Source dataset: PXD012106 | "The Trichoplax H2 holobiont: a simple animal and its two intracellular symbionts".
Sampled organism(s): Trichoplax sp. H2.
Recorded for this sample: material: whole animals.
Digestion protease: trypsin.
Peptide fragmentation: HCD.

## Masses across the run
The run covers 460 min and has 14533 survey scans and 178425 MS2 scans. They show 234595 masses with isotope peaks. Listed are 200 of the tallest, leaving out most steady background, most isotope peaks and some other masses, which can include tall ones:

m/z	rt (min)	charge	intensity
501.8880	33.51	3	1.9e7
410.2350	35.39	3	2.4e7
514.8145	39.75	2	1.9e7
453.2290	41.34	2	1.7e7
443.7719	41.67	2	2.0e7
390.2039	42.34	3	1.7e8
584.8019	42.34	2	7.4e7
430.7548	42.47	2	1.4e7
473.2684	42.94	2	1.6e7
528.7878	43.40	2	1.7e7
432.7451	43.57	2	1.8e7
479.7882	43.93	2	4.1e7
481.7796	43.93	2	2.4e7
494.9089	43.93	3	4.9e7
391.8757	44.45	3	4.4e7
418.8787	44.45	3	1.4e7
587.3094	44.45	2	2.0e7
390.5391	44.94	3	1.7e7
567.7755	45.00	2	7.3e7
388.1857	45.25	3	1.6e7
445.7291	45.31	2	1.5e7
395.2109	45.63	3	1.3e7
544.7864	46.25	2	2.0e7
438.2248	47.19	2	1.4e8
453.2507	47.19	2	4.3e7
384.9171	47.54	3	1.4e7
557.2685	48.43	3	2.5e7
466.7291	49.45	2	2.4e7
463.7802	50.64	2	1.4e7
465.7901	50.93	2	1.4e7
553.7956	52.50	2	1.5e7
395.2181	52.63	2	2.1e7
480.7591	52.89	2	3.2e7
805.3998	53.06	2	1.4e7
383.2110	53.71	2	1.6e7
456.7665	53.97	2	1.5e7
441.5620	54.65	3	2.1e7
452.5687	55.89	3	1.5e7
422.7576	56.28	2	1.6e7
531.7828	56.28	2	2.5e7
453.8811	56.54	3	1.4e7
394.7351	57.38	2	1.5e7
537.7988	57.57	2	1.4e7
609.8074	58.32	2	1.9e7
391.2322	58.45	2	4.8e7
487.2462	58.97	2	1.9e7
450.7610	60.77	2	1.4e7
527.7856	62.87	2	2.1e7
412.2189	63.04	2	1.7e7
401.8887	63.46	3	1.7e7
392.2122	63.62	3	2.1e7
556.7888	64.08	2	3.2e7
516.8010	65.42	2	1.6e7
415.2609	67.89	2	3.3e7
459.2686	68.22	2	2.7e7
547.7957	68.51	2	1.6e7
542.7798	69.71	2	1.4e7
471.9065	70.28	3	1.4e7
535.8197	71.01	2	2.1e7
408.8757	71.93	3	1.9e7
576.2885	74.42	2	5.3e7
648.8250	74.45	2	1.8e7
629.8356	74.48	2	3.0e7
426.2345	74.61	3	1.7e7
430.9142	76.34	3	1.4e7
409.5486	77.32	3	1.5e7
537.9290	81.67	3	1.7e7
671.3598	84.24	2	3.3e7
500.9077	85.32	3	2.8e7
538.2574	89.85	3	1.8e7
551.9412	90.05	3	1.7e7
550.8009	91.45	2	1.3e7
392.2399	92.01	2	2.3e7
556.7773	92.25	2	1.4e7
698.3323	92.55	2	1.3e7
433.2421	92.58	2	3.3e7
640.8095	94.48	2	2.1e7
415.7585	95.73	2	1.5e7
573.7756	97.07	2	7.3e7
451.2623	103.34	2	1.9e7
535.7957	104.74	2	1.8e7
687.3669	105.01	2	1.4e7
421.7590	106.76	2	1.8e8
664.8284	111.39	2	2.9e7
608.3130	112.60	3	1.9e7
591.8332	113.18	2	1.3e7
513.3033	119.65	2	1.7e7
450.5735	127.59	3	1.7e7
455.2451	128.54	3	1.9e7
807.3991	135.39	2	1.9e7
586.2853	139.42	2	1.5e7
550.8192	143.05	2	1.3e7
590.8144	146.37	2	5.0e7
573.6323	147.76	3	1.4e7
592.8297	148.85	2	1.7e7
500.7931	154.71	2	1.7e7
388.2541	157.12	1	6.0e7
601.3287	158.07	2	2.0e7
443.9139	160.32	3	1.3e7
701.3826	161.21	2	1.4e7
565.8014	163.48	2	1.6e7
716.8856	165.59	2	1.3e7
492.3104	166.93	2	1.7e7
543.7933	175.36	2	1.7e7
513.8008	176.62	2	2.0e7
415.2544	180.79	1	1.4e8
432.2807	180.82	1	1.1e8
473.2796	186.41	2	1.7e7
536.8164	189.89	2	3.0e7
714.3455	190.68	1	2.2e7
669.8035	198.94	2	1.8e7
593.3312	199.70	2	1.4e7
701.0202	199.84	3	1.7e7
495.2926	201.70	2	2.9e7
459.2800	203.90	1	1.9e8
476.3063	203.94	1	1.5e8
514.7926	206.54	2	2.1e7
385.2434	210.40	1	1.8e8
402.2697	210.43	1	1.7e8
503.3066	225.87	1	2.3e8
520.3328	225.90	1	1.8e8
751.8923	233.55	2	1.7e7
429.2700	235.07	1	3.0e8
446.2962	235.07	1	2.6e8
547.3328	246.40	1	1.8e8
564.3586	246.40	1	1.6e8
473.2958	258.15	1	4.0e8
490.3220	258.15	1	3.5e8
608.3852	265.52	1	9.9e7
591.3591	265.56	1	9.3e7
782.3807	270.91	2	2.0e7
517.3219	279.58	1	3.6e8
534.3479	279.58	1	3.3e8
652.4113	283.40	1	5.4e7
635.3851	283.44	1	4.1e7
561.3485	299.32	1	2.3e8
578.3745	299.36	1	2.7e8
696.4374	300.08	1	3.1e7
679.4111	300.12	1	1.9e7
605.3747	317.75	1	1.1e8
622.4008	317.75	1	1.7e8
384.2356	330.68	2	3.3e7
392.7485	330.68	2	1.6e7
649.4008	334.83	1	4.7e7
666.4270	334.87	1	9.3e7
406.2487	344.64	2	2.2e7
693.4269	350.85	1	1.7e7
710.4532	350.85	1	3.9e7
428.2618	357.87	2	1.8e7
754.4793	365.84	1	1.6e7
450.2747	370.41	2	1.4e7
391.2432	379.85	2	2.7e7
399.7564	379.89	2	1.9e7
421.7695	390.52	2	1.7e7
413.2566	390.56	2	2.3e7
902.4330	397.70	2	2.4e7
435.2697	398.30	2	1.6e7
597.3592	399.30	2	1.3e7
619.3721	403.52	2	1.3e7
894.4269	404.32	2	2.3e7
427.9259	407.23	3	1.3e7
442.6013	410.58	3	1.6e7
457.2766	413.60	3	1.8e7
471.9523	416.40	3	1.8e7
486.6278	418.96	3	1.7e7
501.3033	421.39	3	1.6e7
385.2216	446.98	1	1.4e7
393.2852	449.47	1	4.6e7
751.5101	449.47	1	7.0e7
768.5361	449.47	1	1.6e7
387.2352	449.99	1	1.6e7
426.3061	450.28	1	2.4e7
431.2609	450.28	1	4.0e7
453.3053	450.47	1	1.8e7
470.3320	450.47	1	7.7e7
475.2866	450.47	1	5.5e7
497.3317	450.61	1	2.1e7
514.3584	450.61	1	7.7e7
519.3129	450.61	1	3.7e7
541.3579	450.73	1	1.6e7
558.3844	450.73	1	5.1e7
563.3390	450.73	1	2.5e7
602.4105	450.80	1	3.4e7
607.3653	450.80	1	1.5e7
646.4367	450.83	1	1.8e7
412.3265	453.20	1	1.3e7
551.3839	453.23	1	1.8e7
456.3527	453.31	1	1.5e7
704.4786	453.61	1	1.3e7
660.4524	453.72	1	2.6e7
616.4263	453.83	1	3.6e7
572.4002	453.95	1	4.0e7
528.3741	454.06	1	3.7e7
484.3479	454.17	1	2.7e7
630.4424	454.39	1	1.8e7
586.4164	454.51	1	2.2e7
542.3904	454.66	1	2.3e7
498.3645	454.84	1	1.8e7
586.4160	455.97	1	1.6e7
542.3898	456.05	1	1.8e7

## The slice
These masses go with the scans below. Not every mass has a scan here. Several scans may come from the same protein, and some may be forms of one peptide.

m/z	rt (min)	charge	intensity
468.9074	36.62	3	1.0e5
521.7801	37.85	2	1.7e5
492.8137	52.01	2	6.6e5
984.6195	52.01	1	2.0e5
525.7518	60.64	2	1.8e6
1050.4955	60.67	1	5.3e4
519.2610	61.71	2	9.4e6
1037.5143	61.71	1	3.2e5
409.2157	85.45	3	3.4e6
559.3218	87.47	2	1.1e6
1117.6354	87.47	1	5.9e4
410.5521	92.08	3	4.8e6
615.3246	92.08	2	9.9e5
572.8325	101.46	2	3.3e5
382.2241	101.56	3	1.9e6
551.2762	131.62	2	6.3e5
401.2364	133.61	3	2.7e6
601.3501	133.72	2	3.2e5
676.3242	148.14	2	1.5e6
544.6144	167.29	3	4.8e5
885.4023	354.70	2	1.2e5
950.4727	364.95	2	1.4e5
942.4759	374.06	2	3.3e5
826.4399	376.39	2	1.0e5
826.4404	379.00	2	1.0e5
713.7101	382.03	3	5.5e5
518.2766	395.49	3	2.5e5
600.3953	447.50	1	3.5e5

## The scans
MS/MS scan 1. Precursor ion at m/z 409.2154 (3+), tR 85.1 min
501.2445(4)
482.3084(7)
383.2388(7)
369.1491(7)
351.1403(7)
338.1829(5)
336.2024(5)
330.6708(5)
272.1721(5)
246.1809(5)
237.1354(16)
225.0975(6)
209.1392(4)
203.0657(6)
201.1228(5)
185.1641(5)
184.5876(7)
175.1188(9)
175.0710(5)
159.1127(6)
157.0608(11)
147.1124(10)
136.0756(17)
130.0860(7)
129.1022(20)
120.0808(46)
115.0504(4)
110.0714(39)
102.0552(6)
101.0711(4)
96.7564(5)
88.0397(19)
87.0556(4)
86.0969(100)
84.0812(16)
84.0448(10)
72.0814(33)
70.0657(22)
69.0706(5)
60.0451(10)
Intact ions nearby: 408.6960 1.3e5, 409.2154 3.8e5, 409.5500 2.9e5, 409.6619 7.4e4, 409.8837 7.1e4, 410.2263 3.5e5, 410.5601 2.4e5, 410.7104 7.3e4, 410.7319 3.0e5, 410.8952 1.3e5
Putative peptide: HSGSFDIVHVK
ID confidence: 99%
Fragment matches:
60.0451,immonium S
72.0814,immonium V
84.0812,immonium K-NH3
86.0969,immonium L/I
88.0397,immonium D
110.0714,immonium H
120.0808,immonium F
129.1022,y1-H2O
130.0860,y1-NH3
147.1124,y1
209.1392,int(VH-CO)
225.0975,b2
237.1354,int(VH)
246.1809,y2
336.2024,int(VHV)
351.1403,b4-H2O
369.1491,b4
383.2388,y3
482.3084,y4

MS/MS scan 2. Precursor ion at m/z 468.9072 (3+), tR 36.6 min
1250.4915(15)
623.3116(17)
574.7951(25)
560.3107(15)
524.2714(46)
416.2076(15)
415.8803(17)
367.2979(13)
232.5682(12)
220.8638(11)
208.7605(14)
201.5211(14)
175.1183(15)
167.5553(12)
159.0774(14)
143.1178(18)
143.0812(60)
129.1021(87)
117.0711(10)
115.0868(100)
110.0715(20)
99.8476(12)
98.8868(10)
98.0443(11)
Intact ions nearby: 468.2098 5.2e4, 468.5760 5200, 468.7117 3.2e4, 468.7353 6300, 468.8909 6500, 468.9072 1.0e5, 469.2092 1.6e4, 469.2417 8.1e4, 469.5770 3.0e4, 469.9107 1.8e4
Putative peptide: AANTGESTIKQER
ID confidence: 90%
Fragment matches:
115.0868,a2
143.0812,b2
175.1183,y1
524.2714,y9²⁺
560.3107,y4
574.7951,y10²⁺

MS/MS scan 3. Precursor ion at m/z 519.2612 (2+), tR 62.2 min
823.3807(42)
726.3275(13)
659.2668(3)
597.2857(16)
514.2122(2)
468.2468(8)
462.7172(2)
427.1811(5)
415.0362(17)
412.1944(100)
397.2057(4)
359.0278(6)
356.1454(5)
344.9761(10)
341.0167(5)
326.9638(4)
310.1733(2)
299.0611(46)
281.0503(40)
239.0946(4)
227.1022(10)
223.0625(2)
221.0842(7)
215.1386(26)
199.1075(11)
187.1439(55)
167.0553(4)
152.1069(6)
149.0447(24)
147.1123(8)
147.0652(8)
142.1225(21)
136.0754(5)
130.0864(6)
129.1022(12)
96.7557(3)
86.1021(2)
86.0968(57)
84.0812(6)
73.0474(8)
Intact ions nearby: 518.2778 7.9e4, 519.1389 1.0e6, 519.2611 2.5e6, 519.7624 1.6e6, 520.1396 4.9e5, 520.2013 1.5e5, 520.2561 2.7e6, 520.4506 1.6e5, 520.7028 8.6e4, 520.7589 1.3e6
Putative peptide: ITPEEASYK
ID confidence: 99%
Fragment matches:
84.0812,immonium K-NH3
86.0968,immonium L/I
129.1022,y1-H2O
130.0864,y1-NH3
136.0754,immonium Y
147.1123,y1
187.1439,a2
199.1075,int(TP)
215.1386,b2
227.1022,int(PE)
310.1733,y2
356.1454,int(PEE)
397.2057,y3
412.1944,y7²⁺
427.1811,int(PEEA)
462.7172,y8²⁺
468.2468,y4
514.2122,int(PEEAS)
597.2857,y5
726.3275,y6
823.3807,y7

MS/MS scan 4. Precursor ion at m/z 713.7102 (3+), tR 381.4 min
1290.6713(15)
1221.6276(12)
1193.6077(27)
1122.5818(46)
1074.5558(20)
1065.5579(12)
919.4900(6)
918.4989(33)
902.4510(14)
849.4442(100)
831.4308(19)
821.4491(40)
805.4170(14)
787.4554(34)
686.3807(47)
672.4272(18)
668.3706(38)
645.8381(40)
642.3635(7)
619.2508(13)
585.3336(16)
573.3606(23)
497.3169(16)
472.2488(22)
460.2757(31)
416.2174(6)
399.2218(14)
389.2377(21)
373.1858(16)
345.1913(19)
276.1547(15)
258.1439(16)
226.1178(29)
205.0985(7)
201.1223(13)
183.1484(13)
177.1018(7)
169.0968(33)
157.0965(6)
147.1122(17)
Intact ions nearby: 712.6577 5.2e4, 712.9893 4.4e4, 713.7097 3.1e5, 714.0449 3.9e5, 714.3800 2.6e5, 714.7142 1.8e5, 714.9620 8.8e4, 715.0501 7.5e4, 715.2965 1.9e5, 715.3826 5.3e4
Putative peptide: VRTDITYPAGFMDVIAIEK
ID confidence: 99%
Fragment matches:
147.1122,y1
169.0968,int(PA)
177.1018,int(GF-CO)
205.0985,int(GF)
226.1178,int(PAG)
258.1439,y2-H2O
276.1547,y2
373.1858,int(PAGF)
389.2377,y3
399.2218,int(DVIA)
416.2174,b7-H2O²⁺
460.2757,y4
472.2488,b4
573.3606,y5
585.3336,b5
619.2508,int(PAGFMD)
645.8381,y12²⁺
668.3706,b6-H2O
672.4272,y6
686.3807,b6
787.4554,y7
821.4491,a7
831.4308,b7-H2O
849.4442,b7
918.4989,y8
1065.5579,y9
1074.5558,b10
1122.5818,y10
1221.6276,b11
1290.6713,y12

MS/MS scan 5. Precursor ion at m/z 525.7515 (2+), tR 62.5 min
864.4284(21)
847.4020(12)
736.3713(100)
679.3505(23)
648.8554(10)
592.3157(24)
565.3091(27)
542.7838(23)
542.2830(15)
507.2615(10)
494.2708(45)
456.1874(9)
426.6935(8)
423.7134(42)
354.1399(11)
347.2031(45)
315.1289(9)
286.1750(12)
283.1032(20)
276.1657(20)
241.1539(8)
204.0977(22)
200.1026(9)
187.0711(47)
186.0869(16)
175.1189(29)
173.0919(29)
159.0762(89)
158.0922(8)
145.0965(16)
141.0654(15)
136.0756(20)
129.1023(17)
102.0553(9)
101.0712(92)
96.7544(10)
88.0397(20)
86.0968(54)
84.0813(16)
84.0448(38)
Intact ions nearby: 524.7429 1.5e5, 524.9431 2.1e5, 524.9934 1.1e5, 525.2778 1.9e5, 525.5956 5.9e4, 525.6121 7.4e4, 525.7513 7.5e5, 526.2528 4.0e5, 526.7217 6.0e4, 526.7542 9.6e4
Putative peptide: DAQGNAFATR
ID confidence: 99%
Fragment matches:
84.0448,immonium Q-NH3
88.0397,a1
101.0712,immonium Q
145.0965,int(AT-CO)
158.0922,y1-NH3
159.0762,a2
173.0919,int(AT)
175.1189,y1
186.0869,int(QG)
187.0711,b2
200.1026,int(AQ)
276.1657,y2
315.1289,b3
347.2031,y3
354.1399,b4-H2O
423.7134,y8-H2O²⁺
494.2708,y4
565.3091,y5
679.3505,y6
736.3713,y7
847.4020,y8-NH3
864.4284,y8

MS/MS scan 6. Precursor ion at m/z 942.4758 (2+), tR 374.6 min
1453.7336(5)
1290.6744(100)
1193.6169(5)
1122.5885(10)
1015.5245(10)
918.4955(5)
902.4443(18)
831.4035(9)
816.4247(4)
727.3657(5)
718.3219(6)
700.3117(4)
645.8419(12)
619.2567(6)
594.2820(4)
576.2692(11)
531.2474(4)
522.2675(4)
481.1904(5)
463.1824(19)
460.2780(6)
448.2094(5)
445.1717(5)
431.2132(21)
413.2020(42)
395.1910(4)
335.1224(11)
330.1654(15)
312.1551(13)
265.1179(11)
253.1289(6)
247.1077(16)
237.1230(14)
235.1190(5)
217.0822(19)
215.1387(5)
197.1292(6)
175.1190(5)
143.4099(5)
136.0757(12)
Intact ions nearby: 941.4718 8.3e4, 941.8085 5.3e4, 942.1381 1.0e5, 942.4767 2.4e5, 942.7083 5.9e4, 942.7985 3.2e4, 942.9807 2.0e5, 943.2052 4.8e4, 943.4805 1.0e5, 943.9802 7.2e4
Against scan 4, this peptide measures about 255.17 Da lighter. The peaks in common include scan 4's y4, y8, y10, y12 and y12²⁺. Shifted by that mass: scan 4's b4 to 217.0822 (b2 here), b5 to 330.1654 (b3 here), b6 to 431.2132 (b4 here), b7 to 594.2820 (b5 here).
Putative peptide: TDITYPAGFMDVIAIEK
ID confidence: 99%
Fragment matches:
136.0757,immonium Y
197.1292,int(IT-H2O)
215.1387,int(IT)
217.0822,b2
237.1230,int(TY-CO)
247.1077,int(TY-H2O)
265.1179,int(TY)
312.1551,b3-H2O
330.1654,b3
413.2020,b4-H2O
431.2132,b4
460.2780,y4
576.2692,b5-H2O
594.2820,b5
619.2567,int(PAGFMD)
645.8419,y12²⁺
727.3657,y13²⁺
918.4955,y8
1122.5885,y10
1193.6169,y11
1290.6744,y12
1453.7336,y13

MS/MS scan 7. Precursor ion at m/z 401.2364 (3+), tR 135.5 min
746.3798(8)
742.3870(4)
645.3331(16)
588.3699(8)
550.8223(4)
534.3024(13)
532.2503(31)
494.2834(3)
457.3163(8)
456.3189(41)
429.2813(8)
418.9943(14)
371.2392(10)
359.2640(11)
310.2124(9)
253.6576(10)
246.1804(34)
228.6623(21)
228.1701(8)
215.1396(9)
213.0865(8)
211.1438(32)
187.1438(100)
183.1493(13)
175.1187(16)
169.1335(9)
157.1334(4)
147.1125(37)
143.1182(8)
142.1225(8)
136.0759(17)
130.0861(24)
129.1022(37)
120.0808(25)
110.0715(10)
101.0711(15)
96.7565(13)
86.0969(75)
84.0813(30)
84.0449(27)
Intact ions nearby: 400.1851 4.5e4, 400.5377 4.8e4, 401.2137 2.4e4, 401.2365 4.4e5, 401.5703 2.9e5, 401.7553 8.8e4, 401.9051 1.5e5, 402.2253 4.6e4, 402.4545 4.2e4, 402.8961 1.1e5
Putative peptide: TIRYPDPLVK
ID confidence: 99%
Fragment matches:
84.0813,immonium K-NH3
86.0969,immonium L/I
129.1022,y1-H2O
130.0861,y1-NH3
136.0759,immonium Y
147.1125,y1
183.1493,int(PL-CO)
187.1438,a2
211.1438,int(PL)
213.0865,int(PD)
215.1396,b2
228.1701,y2-H2O
228.6623,y4²⁺
246.1804,y2
310.2124,int(PLV)
359.2640,y3
371.2392,b3
456.3189,y4
494.2834,y8²⁺
532.2503,int(RYPD)
534.3024,b4
550.8223,y9²⁺
746.3798,b6

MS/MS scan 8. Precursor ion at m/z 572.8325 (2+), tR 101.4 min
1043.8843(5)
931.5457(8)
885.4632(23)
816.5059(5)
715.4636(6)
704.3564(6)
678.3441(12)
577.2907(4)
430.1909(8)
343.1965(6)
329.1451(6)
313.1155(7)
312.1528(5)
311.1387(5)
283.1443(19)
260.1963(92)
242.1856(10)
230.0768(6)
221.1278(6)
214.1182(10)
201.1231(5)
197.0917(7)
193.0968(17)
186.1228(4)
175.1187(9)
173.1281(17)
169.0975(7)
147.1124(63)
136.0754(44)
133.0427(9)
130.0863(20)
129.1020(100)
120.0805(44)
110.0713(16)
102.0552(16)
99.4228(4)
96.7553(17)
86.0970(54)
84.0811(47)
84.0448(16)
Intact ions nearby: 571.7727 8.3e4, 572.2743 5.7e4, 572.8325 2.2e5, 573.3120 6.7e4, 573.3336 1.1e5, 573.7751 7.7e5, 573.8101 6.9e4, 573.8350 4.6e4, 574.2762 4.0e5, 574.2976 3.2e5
Putative peptide: VNDTIKVDLK
ID confidence: 99%
Fragment matches:
84.0811,immonium K-NH3
86.0970,immonium L/I
129.1020,y1-H2O
130.0863,y1-NH3
147.1124,y1
186.1228,a2
197.0917,b2-NH3
214.1182,b2
230.0768,int(ND)
242.1856,y2-H2O
260.1963,y2
311.1387,b3-H2O
329.1451,b3
343.1965,int(KVD)
430.1909,b4
715.4636,y6
816.5059,y7
885.4632,b8
931.5457,y8

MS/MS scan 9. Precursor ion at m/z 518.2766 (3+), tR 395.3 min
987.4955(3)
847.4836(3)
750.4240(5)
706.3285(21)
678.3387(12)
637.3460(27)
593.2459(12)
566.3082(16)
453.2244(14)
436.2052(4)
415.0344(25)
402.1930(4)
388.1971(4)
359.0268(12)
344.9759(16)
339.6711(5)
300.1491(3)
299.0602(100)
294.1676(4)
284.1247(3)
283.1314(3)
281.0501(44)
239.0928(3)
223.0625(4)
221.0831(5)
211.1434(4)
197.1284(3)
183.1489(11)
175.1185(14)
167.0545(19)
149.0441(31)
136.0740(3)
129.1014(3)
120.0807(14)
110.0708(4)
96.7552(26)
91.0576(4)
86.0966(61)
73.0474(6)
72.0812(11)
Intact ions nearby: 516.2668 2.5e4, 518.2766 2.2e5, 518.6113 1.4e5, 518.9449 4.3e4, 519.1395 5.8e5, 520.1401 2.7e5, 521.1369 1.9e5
Putative peptide: FREC(+57.02)LPLAIFMR
ID confidence: 99%
Fragment matches:
86.0966,immonium L/I
120.0807,immonium F
175.1185,y1
402.1930,b6²⁺
436.2052,y3-NH3
453.2244,y3
566.3082,y4
593.2459,b4
637.3460,y5
678.3387,a5
706.3285,b5
750.4240,y6
847.4836,y7
987.4955,b8

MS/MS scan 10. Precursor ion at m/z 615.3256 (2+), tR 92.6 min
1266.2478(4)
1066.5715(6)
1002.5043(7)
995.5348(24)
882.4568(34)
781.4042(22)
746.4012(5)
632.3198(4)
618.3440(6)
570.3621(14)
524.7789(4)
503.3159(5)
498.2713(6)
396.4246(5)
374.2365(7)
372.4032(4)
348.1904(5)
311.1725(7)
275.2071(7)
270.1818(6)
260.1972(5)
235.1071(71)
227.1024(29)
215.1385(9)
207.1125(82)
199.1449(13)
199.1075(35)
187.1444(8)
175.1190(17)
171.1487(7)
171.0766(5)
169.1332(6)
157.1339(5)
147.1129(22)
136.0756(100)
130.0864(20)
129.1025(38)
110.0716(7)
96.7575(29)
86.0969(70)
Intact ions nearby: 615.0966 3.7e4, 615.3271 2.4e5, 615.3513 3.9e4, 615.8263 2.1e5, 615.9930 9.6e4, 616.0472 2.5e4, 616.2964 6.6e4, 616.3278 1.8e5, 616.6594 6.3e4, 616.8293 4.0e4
Putative peptide: YALTYDEVKK
ID confidence: 99%
Fragment matches:
86.0969,immonium L/I
129.1025,y1-H2O
130.0864,y1-NH3
136.0756,immonium Y
147.1129,y1
187.1444,int(LT-CO)
207.1125,a2
215.1385,int(LT)
235.1071,b2
275.2071,y2
348.1904,b3
498.2713,y8²⁺
503.3159,y4
524.7789,y9-H2O²⁺
618.3440,y5
781.4042,y6
882.4568,y7
995.5348,y8
1066.5715,y9

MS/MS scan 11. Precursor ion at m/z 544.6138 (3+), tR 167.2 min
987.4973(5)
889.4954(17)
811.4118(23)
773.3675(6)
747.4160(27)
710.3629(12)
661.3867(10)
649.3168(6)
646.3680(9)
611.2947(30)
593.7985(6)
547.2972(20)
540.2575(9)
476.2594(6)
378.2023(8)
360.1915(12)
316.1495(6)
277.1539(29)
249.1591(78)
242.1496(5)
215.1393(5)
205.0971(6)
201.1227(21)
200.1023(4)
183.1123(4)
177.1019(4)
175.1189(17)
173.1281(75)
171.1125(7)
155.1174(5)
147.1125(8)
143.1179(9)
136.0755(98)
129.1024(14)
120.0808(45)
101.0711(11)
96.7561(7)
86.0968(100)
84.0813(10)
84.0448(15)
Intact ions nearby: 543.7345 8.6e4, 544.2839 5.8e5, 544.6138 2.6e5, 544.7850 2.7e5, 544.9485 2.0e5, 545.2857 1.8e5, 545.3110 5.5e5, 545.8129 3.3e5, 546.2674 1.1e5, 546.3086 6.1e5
Putative peptide: FGIQAQTIGHEFQR
ID confidence: 90%
Fragment matches:
84.0448,immonium E-H2O
86.0968,immonium L/I
101.0711,immonium Q
120.0808,immonium F
175.1189,y1
177.1019,a2
205.0971,b2
593.7985,y10²⁺
649.3168,y11-NH3²⁺
773.3675,y6
987.4973,y8
Looks chimeric with: YLTVAAM(+15.99)FR [z=2] - b2 277.1539, b3 378.2023, y4 540.2575, y5 611.2947, y6 710.3629, y7 811.4118

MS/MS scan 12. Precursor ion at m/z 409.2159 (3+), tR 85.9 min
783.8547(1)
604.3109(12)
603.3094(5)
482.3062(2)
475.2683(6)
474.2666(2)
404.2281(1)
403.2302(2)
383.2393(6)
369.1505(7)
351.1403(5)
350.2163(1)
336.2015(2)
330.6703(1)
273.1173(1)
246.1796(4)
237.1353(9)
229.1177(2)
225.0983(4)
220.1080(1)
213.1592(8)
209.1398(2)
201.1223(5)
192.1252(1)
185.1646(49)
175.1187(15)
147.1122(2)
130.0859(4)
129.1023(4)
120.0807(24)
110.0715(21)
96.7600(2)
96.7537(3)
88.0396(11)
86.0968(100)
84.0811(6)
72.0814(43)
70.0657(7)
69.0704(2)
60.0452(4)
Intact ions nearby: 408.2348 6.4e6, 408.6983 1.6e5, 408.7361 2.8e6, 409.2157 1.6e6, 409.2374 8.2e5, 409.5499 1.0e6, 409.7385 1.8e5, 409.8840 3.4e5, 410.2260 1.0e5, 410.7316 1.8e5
Same precursor as scan 1. Shared peaks include scan 1's b2, b4, y1, y2, y3 and y4.
Putative peptide: HSGSFDIVHVK
ID confidence: 99%
Fragment matches:
60.0452,immonium S
72.0814,immonium V
84.0811,immonium K-NH3
86.0968,immonium L/I
88.0396,immonium D
110.0715,immonium H
120.0807,immonium F
129.1023,y1-H2O
130.0859,y1-NH3
147.1122,y1
185.1646,int(IV-CO)
192.1252,y3²⁺
201.1223,int(DI-CO)
209.1398,int(VH-CO)
213.1592,int(IV)
225.0983,b2
229.1177,int(DI)
237.1353,int(VH)
246.1796,y2
336.2015,int(VHV)
350.2163,int(IVH)
351.1403,b4-H2O
369.1505,b4
383.2393,y3
482.3062,y4

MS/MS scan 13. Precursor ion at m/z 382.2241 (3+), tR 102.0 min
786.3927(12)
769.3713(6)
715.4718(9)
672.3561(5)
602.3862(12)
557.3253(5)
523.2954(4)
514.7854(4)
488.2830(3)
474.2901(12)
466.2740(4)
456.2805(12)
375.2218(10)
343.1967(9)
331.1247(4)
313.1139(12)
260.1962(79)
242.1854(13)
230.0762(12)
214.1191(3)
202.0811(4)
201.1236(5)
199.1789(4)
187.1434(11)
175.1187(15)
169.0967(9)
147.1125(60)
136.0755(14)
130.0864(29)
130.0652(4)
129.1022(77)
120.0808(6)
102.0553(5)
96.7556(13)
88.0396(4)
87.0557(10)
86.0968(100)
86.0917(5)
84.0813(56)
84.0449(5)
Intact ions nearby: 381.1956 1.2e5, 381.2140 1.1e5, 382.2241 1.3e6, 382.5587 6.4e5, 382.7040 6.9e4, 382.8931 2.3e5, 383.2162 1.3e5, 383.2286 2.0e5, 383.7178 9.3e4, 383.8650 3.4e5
Same neutral mass as scan 8, at another charge. The peaks in common include that scan's b2, y1, y2 and y6.
Putative peptide: VNDTIKVDLK
ID confidence: 99%
Fragment matches:
84.0813,immonium K-NH3
86.0968,immonium L/I
87.0557,immonium N
88.0396,immonium D
129.1022,y1-H2O
130.0864,y1-NH3
147.1125,y1
202.0811,int(ND-CO)
214.1191,b2
230.0762,int(ND)
242.1854,y2-H2O
260.1962,y2
313.1139,int(NDT-H2O)
331.1247,int(NDT)
343.1967,int(KVD)
375.2218,y3
456.2805,y4-H2O
466.2740,y8²⁺
474.2901,y4
514.7854,y9-NH3²⁺
523.2954,y9²⁺
602.3862,y5
715.4718,y6

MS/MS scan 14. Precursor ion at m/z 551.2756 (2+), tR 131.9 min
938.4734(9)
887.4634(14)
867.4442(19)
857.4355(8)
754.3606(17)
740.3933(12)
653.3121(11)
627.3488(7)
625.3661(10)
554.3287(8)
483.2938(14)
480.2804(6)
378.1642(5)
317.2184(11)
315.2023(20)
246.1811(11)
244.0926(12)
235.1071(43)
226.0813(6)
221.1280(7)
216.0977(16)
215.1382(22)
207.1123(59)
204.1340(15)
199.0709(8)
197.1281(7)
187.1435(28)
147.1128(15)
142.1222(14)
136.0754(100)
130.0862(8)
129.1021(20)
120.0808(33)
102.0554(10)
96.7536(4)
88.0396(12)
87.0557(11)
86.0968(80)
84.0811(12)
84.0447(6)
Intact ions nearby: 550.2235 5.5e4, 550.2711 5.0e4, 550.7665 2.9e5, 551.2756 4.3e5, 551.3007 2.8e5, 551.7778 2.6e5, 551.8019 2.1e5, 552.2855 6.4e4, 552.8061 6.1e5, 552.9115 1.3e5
Against scan 10, this peptide measures about 128.10 Da lighter. Recurring here: scan 10's b2 and y1. Shifted by that mass: scan 10's y6 to 653.3121 (y5 here), y7 to 754.3606 (y6 here), y8 to 867.4442 (y7 here), y9 to 938.4734 (y8 here).
Putative peptide: YALTYDEVK
ID confidence: 99%
Fragment matches:
84.0447,immonium E-H2O
84.0811,immonium K-NH3
86.0968,immonium L/I
88.0396,immonium D
102.0554,immonium E
129.1021,y1-H2O
130.0862,y1-NH3
136.0754,immonium Y
147.1128,y1
187.1435,int(LT-CO)
197.1281,int(LT-H2O)
207.1123,a2
215.1382,int(LT)
235.1071,b2
246.1811,y2
653.3121,y5
754.3606,y6
867.4442,y7
938.4734,y8
Looks chimeric with: NETEFYLGK [z=2] - y2 204.1340, b2 244.0926, y3 317.2184, y4 480.2804, y5 627.3488, y7 857.4355

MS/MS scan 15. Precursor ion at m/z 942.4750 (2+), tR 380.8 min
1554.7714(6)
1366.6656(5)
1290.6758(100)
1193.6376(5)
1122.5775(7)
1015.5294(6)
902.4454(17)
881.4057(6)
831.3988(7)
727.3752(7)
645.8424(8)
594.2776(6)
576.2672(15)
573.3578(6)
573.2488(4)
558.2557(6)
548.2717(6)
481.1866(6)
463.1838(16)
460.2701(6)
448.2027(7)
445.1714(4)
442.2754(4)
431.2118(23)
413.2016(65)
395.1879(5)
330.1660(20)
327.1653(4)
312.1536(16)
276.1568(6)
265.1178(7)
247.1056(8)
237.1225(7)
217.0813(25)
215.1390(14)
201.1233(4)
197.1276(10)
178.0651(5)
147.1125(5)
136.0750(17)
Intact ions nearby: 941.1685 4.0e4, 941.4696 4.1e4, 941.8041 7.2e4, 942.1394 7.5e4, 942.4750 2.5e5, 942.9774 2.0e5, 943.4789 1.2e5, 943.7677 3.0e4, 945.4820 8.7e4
The same precursor as scan 6, but 6 min later. Shared peaks include scan 6's b4, b5, y4, y10, y11, y12, y12²⁺ and y13²⁺.
Putative peptide: TDITYPAGFMDVIAIEK
ID confidence: 99%
Fragment matches:
136.0750,immonium Y
147.1125,y1
197.1276,int(IT-H2O)
215.1390,int(IT)
217.0813,b2
237.1225,int(TY-CO)
247.1056,int(TY-H2O)
265.1178,int(TY)
276.1568,y2
312.1536,b3-H2O
330.1660,b3
413.2016,b4-H2O
431.2118,b4
460.2701,y4
573.3578,y5
576.2672,b5-H2O
594.2776,b5
645.8424,y12²⁺
727.3752,y13²⁺
1122.5775,y10
1193.6376,y11
1290.6758,y12
1554.7714,y14

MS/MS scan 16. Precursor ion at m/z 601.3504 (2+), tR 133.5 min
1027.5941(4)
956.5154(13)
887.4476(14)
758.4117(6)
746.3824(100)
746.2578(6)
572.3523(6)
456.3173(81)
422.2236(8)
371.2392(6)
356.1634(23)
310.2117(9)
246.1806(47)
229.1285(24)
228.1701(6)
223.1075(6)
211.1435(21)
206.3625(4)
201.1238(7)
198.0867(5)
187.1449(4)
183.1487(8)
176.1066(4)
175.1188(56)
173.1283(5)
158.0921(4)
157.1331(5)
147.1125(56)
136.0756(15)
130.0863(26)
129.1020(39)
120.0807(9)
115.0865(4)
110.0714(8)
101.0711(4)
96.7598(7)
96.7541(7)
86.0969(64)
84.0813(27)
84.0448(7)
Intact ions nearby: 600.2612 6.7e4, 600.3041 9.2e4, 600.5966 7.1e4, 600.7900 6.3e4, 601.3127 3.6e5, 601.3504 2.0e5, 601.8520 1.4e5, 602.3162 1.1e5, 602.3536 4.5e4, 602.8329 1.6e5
The same neutral mass as scan 7, in a different charge state, but 2 min earlier. Recurring here: that scan's b3, b6, y1, y2 and y4.
Putative peptide: TIRYPDPLVK
ID confidence: 99%
Fragment matches:
84.0813,immonium K-NH3
86.0969,immonium L/I
129.1020,y1-H2O
130.0863,y1-NH3
136.0756,immonium Y
147.1125,y1
183.1487,int(PL-CO)
187.1449,a2
211.1435,int(PL)
228.1701,y2-H2O
246.1806,y2
310.2117,int(PLV)
371.2392,b3
422.2236,b7²⁺
456.3173,y4
746.3824,b6
956.5154,b8

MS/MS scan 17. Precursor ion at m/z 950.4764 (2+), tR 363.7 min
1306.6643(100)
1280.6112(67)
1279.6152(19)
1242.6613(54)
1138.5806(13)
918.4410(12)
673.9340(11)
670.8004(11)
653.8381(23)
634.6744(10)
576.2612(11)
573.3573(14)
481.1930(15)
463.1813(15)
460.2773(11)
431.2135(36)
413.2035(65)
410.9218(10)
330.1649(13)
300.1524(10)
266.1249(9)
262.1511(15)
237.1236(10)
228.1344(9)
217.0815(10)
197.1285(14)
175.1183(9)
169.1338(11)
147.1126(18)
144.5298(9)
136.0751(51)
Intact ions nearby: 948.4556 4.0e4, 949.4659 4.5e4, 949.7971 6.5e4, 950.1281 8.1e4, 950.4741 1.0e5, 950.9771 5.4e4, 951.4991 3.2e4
Against scan 6, the neutral mass is about 16.00 Da heavier. Recurring here: scan 6's b2, b3, b4 and y4. Moved by the same mass, divided by the ion's charge: that scan's y10 to 1138.5806, y12 to 1306.6643, y12²⁺ to 653.8381.
Putative peptide: TDITYPAGFM(+15.99)DVIAIEK
ID confidence: 99%
Fragment matches:
136.0751,immonium Y
147.1126,y1
217.0815,b2
330.1649,b3
413.2035,b4-H2O
431.2135,b4
460.2773,y4
573.3573,y5
576.2612,b5-H2O
653.8381,y12²⁺
1138.5806,y10
1306.6643,y12

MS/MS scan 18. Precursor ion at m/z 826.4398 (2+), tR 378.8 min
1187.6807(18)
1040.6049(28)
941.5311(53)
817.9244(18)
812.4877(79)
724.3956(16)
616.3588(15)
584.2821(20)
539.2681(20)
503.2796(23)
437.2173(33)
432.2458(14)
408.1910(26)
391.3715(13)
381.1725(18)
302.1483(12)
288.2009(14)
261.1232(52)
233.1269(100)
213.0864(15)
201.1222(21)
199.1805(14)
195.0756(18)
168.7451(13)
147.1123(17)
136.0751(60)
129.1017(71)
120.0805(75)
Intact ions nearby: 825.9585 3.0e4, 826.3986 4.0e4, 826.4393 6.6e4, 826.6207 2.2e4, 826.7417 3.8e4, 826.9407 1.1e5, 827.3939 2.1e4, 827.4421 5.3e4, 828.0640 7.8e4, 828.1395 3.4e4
Putative peptide: FGPYFVEPVIAGLDK
ID confidence: 99%
Fragment matches:
120.0805,immonium F
129.1017,y1-H2O
136.0751,immonium Y
147.1123,y1
233.1269,int(PY-CO)
261.1232,int(PY)
302.1483,b3
408.1910,int(PYF)
432.2458,y4
503.2796,y5
616.3588,y6
724.3956,y13²⁺
812.4877,y8
817.9244,precursor-NH3²⁺
941.5311,y9
1040.6049,y10
1187.6807,y11

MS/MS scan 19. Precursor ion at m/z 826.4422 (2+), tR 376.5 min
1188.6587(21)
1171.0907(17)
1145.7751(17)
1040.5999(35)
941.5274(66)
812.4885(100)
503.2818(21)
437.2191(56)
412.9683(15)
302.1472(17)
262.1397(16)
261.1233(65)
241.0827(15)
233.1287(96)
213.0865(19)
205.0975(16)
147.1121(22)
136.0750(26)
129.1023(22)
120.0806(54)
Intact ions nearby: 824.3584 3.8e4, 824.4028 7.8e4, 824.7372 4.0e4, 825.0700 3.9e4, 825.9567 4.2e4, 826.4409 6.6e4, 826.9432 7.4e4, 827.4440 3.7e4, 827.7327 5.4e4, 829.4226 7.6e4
The same precursor as scan 18, but 2 min earlier. Shared peaks include scan 18's b3, y1, y5, y8, y9 and y10.
Putative peptide: FGPYFVEPVIAGLDK
ID confidence: 99%
Fragment matches:
120.0806,immonium F
129.1023,y1-H2O
136.0750,immonium Y
147.1121,y1
205.0975,b2
233.1287,int(PY-CO)
261.1233,int(PY)
262.1397,y2
302.1472,b3
503.2818,y5
812.4885,y8
941.5274,y9
1040.5999,y10

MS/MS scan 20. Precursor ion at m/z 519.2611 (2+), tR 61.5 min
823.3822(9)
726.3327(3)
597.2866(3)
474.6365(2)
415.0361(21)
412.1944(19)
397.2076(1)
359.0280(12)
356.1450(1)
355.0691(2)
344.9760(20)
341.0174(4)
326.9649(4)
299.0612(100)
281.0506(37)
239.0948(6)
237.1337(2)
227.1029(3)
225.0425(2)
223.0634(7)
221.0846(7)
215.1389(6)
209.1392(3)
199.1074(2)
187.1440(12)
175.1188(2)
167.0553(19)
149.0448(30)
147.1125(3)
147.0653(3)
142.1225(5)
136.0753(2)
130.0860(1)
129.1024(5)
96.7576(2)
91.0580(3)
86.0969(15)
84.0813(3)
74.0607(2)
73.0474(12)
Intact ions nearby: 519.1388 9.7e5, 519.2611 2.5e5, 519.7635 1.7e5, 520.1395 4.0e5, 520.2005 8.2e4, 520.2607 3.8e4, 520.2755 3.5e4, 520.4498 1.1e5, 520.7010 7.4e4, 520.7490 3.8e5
Same precursor as scan 3. Recurring here: scan 3's b2, y1, y3, y5, y6, y7 and y7²⁺.
Putative peptide: ITPEEASYK
ID confidence: 99%
Fragment matches:
74.0607,immonium T
84.0813,immonium K-NH3
86.0969,immonium L/I
129.1024,y1-H2O
130.0860,y1-NH3
136.0753,immonium Y
147.1125,y1
187.1440,a2
215.1389,b2
397.2076,y3
412.1944,y7²⁺
597.2866,y5
726.3327,y6
823.3822,y7

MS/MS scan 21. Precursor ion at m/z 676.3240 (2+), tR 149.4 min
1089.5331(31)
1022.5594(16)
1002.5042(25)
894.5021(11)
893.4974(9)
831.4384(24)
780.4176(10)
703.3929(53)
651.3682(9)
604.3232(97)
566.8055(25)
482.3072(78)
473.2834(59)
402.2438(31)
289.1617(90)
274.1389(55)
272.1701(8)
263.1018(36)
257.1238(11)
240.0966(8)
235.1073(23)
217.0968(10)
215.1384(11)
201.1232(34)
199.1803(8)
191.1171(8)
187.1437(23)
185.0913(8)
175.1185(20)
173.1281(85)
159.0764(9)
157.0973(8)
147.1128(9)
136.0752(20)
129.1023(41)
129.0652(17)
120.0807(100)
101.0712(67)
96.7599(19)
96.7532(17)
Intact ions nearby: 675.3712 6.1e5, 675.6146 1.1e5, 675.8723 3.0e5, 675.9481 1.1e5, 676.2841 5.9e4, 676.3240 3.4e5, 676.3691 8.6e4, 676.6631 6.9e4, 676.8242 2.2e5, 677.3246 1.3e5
Putative peptide: FDSGNQVMAIGGR
ID confidence: 99%
Fragment matches:
101.0712,immonium Q
120.0807,immonium F
175.1185,y1
235.1073,a2
263.1018,b2
289.1617,y3
402.2438,y4
473.2834,y5
604.3232,y6
703.3929,y7
831.4384,y8
1002.5042,y10
1089.5331,y11

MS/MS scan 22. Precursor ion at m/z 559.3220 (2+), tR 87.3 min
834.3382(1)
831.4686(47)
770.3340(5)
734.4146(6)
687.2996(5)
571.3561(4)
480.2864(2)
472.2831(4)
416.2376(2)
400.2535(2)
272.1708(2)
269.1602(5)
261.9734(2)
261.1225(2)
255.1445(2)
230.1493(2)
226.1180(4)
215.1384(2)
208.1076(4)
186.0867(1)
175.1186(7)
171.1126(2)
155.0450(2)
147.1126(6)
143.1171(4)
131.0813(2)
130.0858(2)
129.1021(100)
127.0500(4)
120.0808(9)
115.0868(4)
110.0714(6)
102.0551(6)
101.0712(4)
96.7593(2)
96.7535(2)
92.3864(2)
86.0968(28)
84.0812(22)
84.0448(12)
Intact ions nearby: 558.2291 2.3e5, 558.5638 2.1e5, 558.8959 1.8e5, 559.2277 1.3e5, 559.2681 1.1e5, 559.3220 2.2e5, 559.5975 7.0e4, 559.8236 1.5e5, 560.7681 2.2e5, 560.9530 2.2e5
Putative peptide: GTKPYVSLPR
ID confidence: 99%
Fragment matches:
84.0812,immonium K-NH3
86.0968,immonium L/I
131.0813,a2
175.1186,y1
255.1445,y2-NH3
269.1602,b3-H2O
272.1708,y2
416.2376,y7²⁺
472.2831,y4
480.2864,y8²⁺
571.3561,y5
734.4146,y6
831.4686,y7

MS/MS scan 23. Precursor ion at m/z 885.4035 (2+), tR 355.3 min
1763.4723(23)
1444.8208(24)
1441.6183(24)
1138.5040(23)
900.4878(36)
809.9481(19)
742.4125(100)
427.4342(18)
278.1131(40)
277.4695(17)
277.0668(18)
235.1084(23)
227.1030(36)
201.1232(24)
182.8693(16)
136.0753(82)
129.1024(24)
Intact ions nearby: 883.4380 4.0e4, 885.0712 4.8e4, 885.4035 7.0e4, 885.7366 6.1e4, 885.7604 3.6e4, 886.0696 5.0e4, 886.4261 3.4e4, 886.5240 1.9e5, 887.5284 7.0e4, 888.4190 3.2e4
Putative peptide: LSKSTDEC(+57.02)TSVYHDK
ID confidence: 60%
Fragment matches:
129.1024,y1-H2O
136.0753,immonium Y
201.1232,b2
1138.5040,y9
1441.6183,y12

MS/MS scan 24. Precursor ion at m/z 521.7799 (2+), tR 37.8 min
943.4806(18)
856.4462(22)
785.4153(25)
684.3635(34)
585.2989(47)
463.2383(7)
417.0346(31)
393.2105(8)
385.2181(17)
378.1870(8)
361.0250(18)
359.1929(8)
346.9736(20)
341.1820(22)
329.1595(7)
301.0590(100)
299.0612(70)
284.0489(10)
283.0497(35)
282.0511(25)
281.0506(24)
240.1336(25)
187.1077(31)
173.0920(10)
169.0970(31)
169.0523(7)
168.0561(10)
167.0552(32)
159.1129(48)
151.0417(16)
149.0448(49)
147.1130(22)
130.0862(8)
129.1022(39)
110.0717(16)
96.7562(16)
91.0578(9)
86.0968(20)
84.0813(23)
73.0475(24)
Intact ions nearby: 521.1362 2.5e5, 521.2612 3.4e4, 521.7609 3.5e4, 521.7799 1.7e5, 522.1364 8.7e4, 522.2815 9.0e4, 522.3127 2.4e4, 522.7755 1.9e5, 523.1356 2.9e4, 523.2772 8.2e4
Putative peptide: VSATVAEHTK
ID confidence: 99%
Fragment matches:
84.0813,immonium K-NH3
110.0717,immonium H
129.1022,y1-H2O
130.0862,y1-NH3
147.1130,y1
159.1129,a2
169.0970,b2-H2O
187.1077,b2
240.1336,b3-H2O
341.1820,b4-H2O
359.1929,b4
385.2181,y3
393.2105,y7²⁺
463.2383,y9-H2O²⁺
585.2989,y5
684.3635,y6
785.4153,y7
856.4462,y8
943.4806,y9

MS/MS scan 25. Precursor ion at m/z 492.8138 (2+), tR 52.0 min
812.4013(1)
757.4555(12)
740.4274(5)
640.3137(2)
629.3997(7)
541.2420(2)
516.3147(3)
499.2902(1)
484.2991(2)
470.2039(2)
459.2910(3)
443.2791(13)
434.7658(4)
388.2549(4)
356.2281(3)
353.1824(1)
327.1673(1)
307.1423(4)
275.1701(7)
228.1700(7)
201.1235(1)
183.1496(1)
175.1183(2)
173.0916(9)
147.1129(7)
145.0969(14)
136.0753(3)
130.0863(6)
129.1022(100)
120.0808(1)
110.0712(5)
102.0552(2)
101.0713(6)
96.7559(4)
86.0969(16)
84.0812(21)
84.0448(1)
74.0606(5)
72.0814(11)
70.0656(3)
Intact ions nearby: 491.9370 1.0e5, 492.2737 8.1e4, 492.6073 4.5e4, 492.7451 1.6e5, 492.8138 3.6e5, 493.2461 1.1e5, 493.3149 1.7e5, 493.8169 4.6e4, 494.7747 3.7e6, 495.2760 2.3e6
Putative peptide: VKQLQIGAK
ID confidence: 99%
Fragment matches:
72.0814,immonium V
84.0448,immonium Q-NH3
84.0812,immonium K-NH3
86.0969,immonium L/I
101.0713,immonium Q
129.1022,y1-H2O
130.0863,y1-NH3
147.1129,y1
201.1235,y2-NH3
228.1700,b2
275.1701,y3
356.2281,b3
388.2549,y4
434.7658,y8-NH3²⁺
443.2791,y8²⁺
484.2991,precursor-NH3²⁺
499.2902,y5-NH3
516.3147,y5
629.3997,y6
740.4274,y7-NH3
757.4555,y7
Looks chimeric with: TATAVAYC(+57.02)K [z=2] - b2 173.0916, y2 307.1423, y3 470.2039, y4 541.2420, y5 640.3137, y7 812.4013

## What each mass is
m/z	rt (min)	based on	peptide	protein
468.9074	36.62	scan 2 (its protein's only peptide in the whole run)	AANTGESTIKQER	Uncharacterized protein (B3SD89) (rests on one peptide)
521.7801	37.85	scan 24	VSATVAEHTK	Large ribosomal subunit protein bL21m (B3RT26)
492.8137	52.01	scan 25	VKQLQIGAK	40S ribosomal protein S4 (B3RYD1)
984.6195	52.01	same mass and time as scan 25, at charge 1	VKQLQIGAK	40S ribosomal protein S4 (B3RYD1)
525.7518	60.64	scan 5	DAQGNAFATR	40S ribosomal protein S4 (B3RYD1)
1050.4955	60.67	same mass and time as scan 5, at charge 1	DAQGNAFATR	40S ribosomal protein S4 (B3RYD1)
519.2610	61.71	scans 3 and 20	ITPEEASYK	40S ribosomal protein S4 (B3RYD1)
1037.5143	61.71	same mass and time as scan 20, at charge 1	ITPEEASYK	40S ribosomal protein S4 (B3RYD1)
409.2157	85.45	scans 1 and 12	HSGSFDIVHVK	40S ribosomal protein S4 (B3RYD1)
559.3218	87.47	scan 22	GTKPYVSLPR	40S ribosomal protein S4 (B3RYD1)
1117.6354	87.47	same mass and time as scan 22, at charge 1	GTKPYVSLPR	40S ribosomal protein S4 (B3RYD1)
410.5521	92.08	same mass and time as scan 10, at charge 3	YALTYDEVKK	40S ribosomal protein S4 (B3RYD1)
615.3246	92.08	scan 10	YALTYDEVKK	40S ribosomal protein S4 (B3RYD1)
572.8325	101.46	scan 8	VNDTIKVDLK	40S ribosomal protein S4 (B3RYD1)
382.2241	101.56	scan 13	VNDTIKVDLK	40S ribosomal protein S4 (B3RYD1)
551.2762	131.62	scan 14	YALTYDEVK	40S ribosomal protein S4 (B3RYD1)
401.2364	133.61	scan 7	TIRYPDPLVK	40S ribosomal protein S4 (B3RYD1)
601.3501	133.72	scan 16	TIRYPDPLVK	40S ribosomal protein S4 (B3RYD1)
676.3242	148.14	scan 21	FDSGNQVMAIGGR	40S ribosomal protein S4 (B3RYD1)
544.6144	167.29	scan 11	FGIQAQTIGHEFQR	Proteasome subunit beta type-3 (B3RQH7)
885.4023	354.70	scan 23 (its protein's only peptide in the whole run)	LSKSTDEC(+57.02)TSVYHDK (uncertain)	DnaJ homolog subfamily C member 16 (B3RZR5), if the peptide is right (rests on one peptide)
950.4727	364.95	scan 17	TDITYPAGFM(+15.99)DVIAIEK	40S ribosomal protein S4 (B3RYD1)
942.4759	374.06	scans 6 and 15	TDITYPAGFMDVIAIEK	40S ribosomal protein S4 (B3RYD1)
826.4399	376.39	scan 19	FGPYFVEPVIAGLDK	Proteasome subunit beta type-3 (B3RQH7)
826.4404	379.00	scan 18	FGPYFVEPVIAGLDK	Proteasome subunit beta type-3 (B3RQH7)
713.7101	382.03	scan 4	VRTDITYPAGFMDVIAIEK	40S ribosomal protein S4 (B3RYD1)
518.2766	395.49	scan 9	FREC(+57.02)LPLAIFMR	40S ribosomal protein S4 (B3RYD1)
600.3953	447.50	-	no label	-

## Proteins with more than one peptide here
- Scans 1, 3, 4, 5, 6, 7, 8, 9, 10, 12, 13, 14, 15, 16, 17, 20, 21, 22 and 25: 13 peptides of 40S ribosomal protein S4 (TRIADDRAFT_37748, B3RYD1, Trichoplax adhaerens). These scans cover residues 38-49, 54-63, 76-94, 114-122, 126-134, 146-165, 175-187, 201-221 and 231-240 of its 263 residues.
- Scans 11, 18 and 19: 2 peptides of Proteasome subunit beta type-3 (TRIADDRAFT_50102, B3RQH7, Trichoplax adhaerens). These scans cover residues 15-28 and 87-101 of its 191 residues.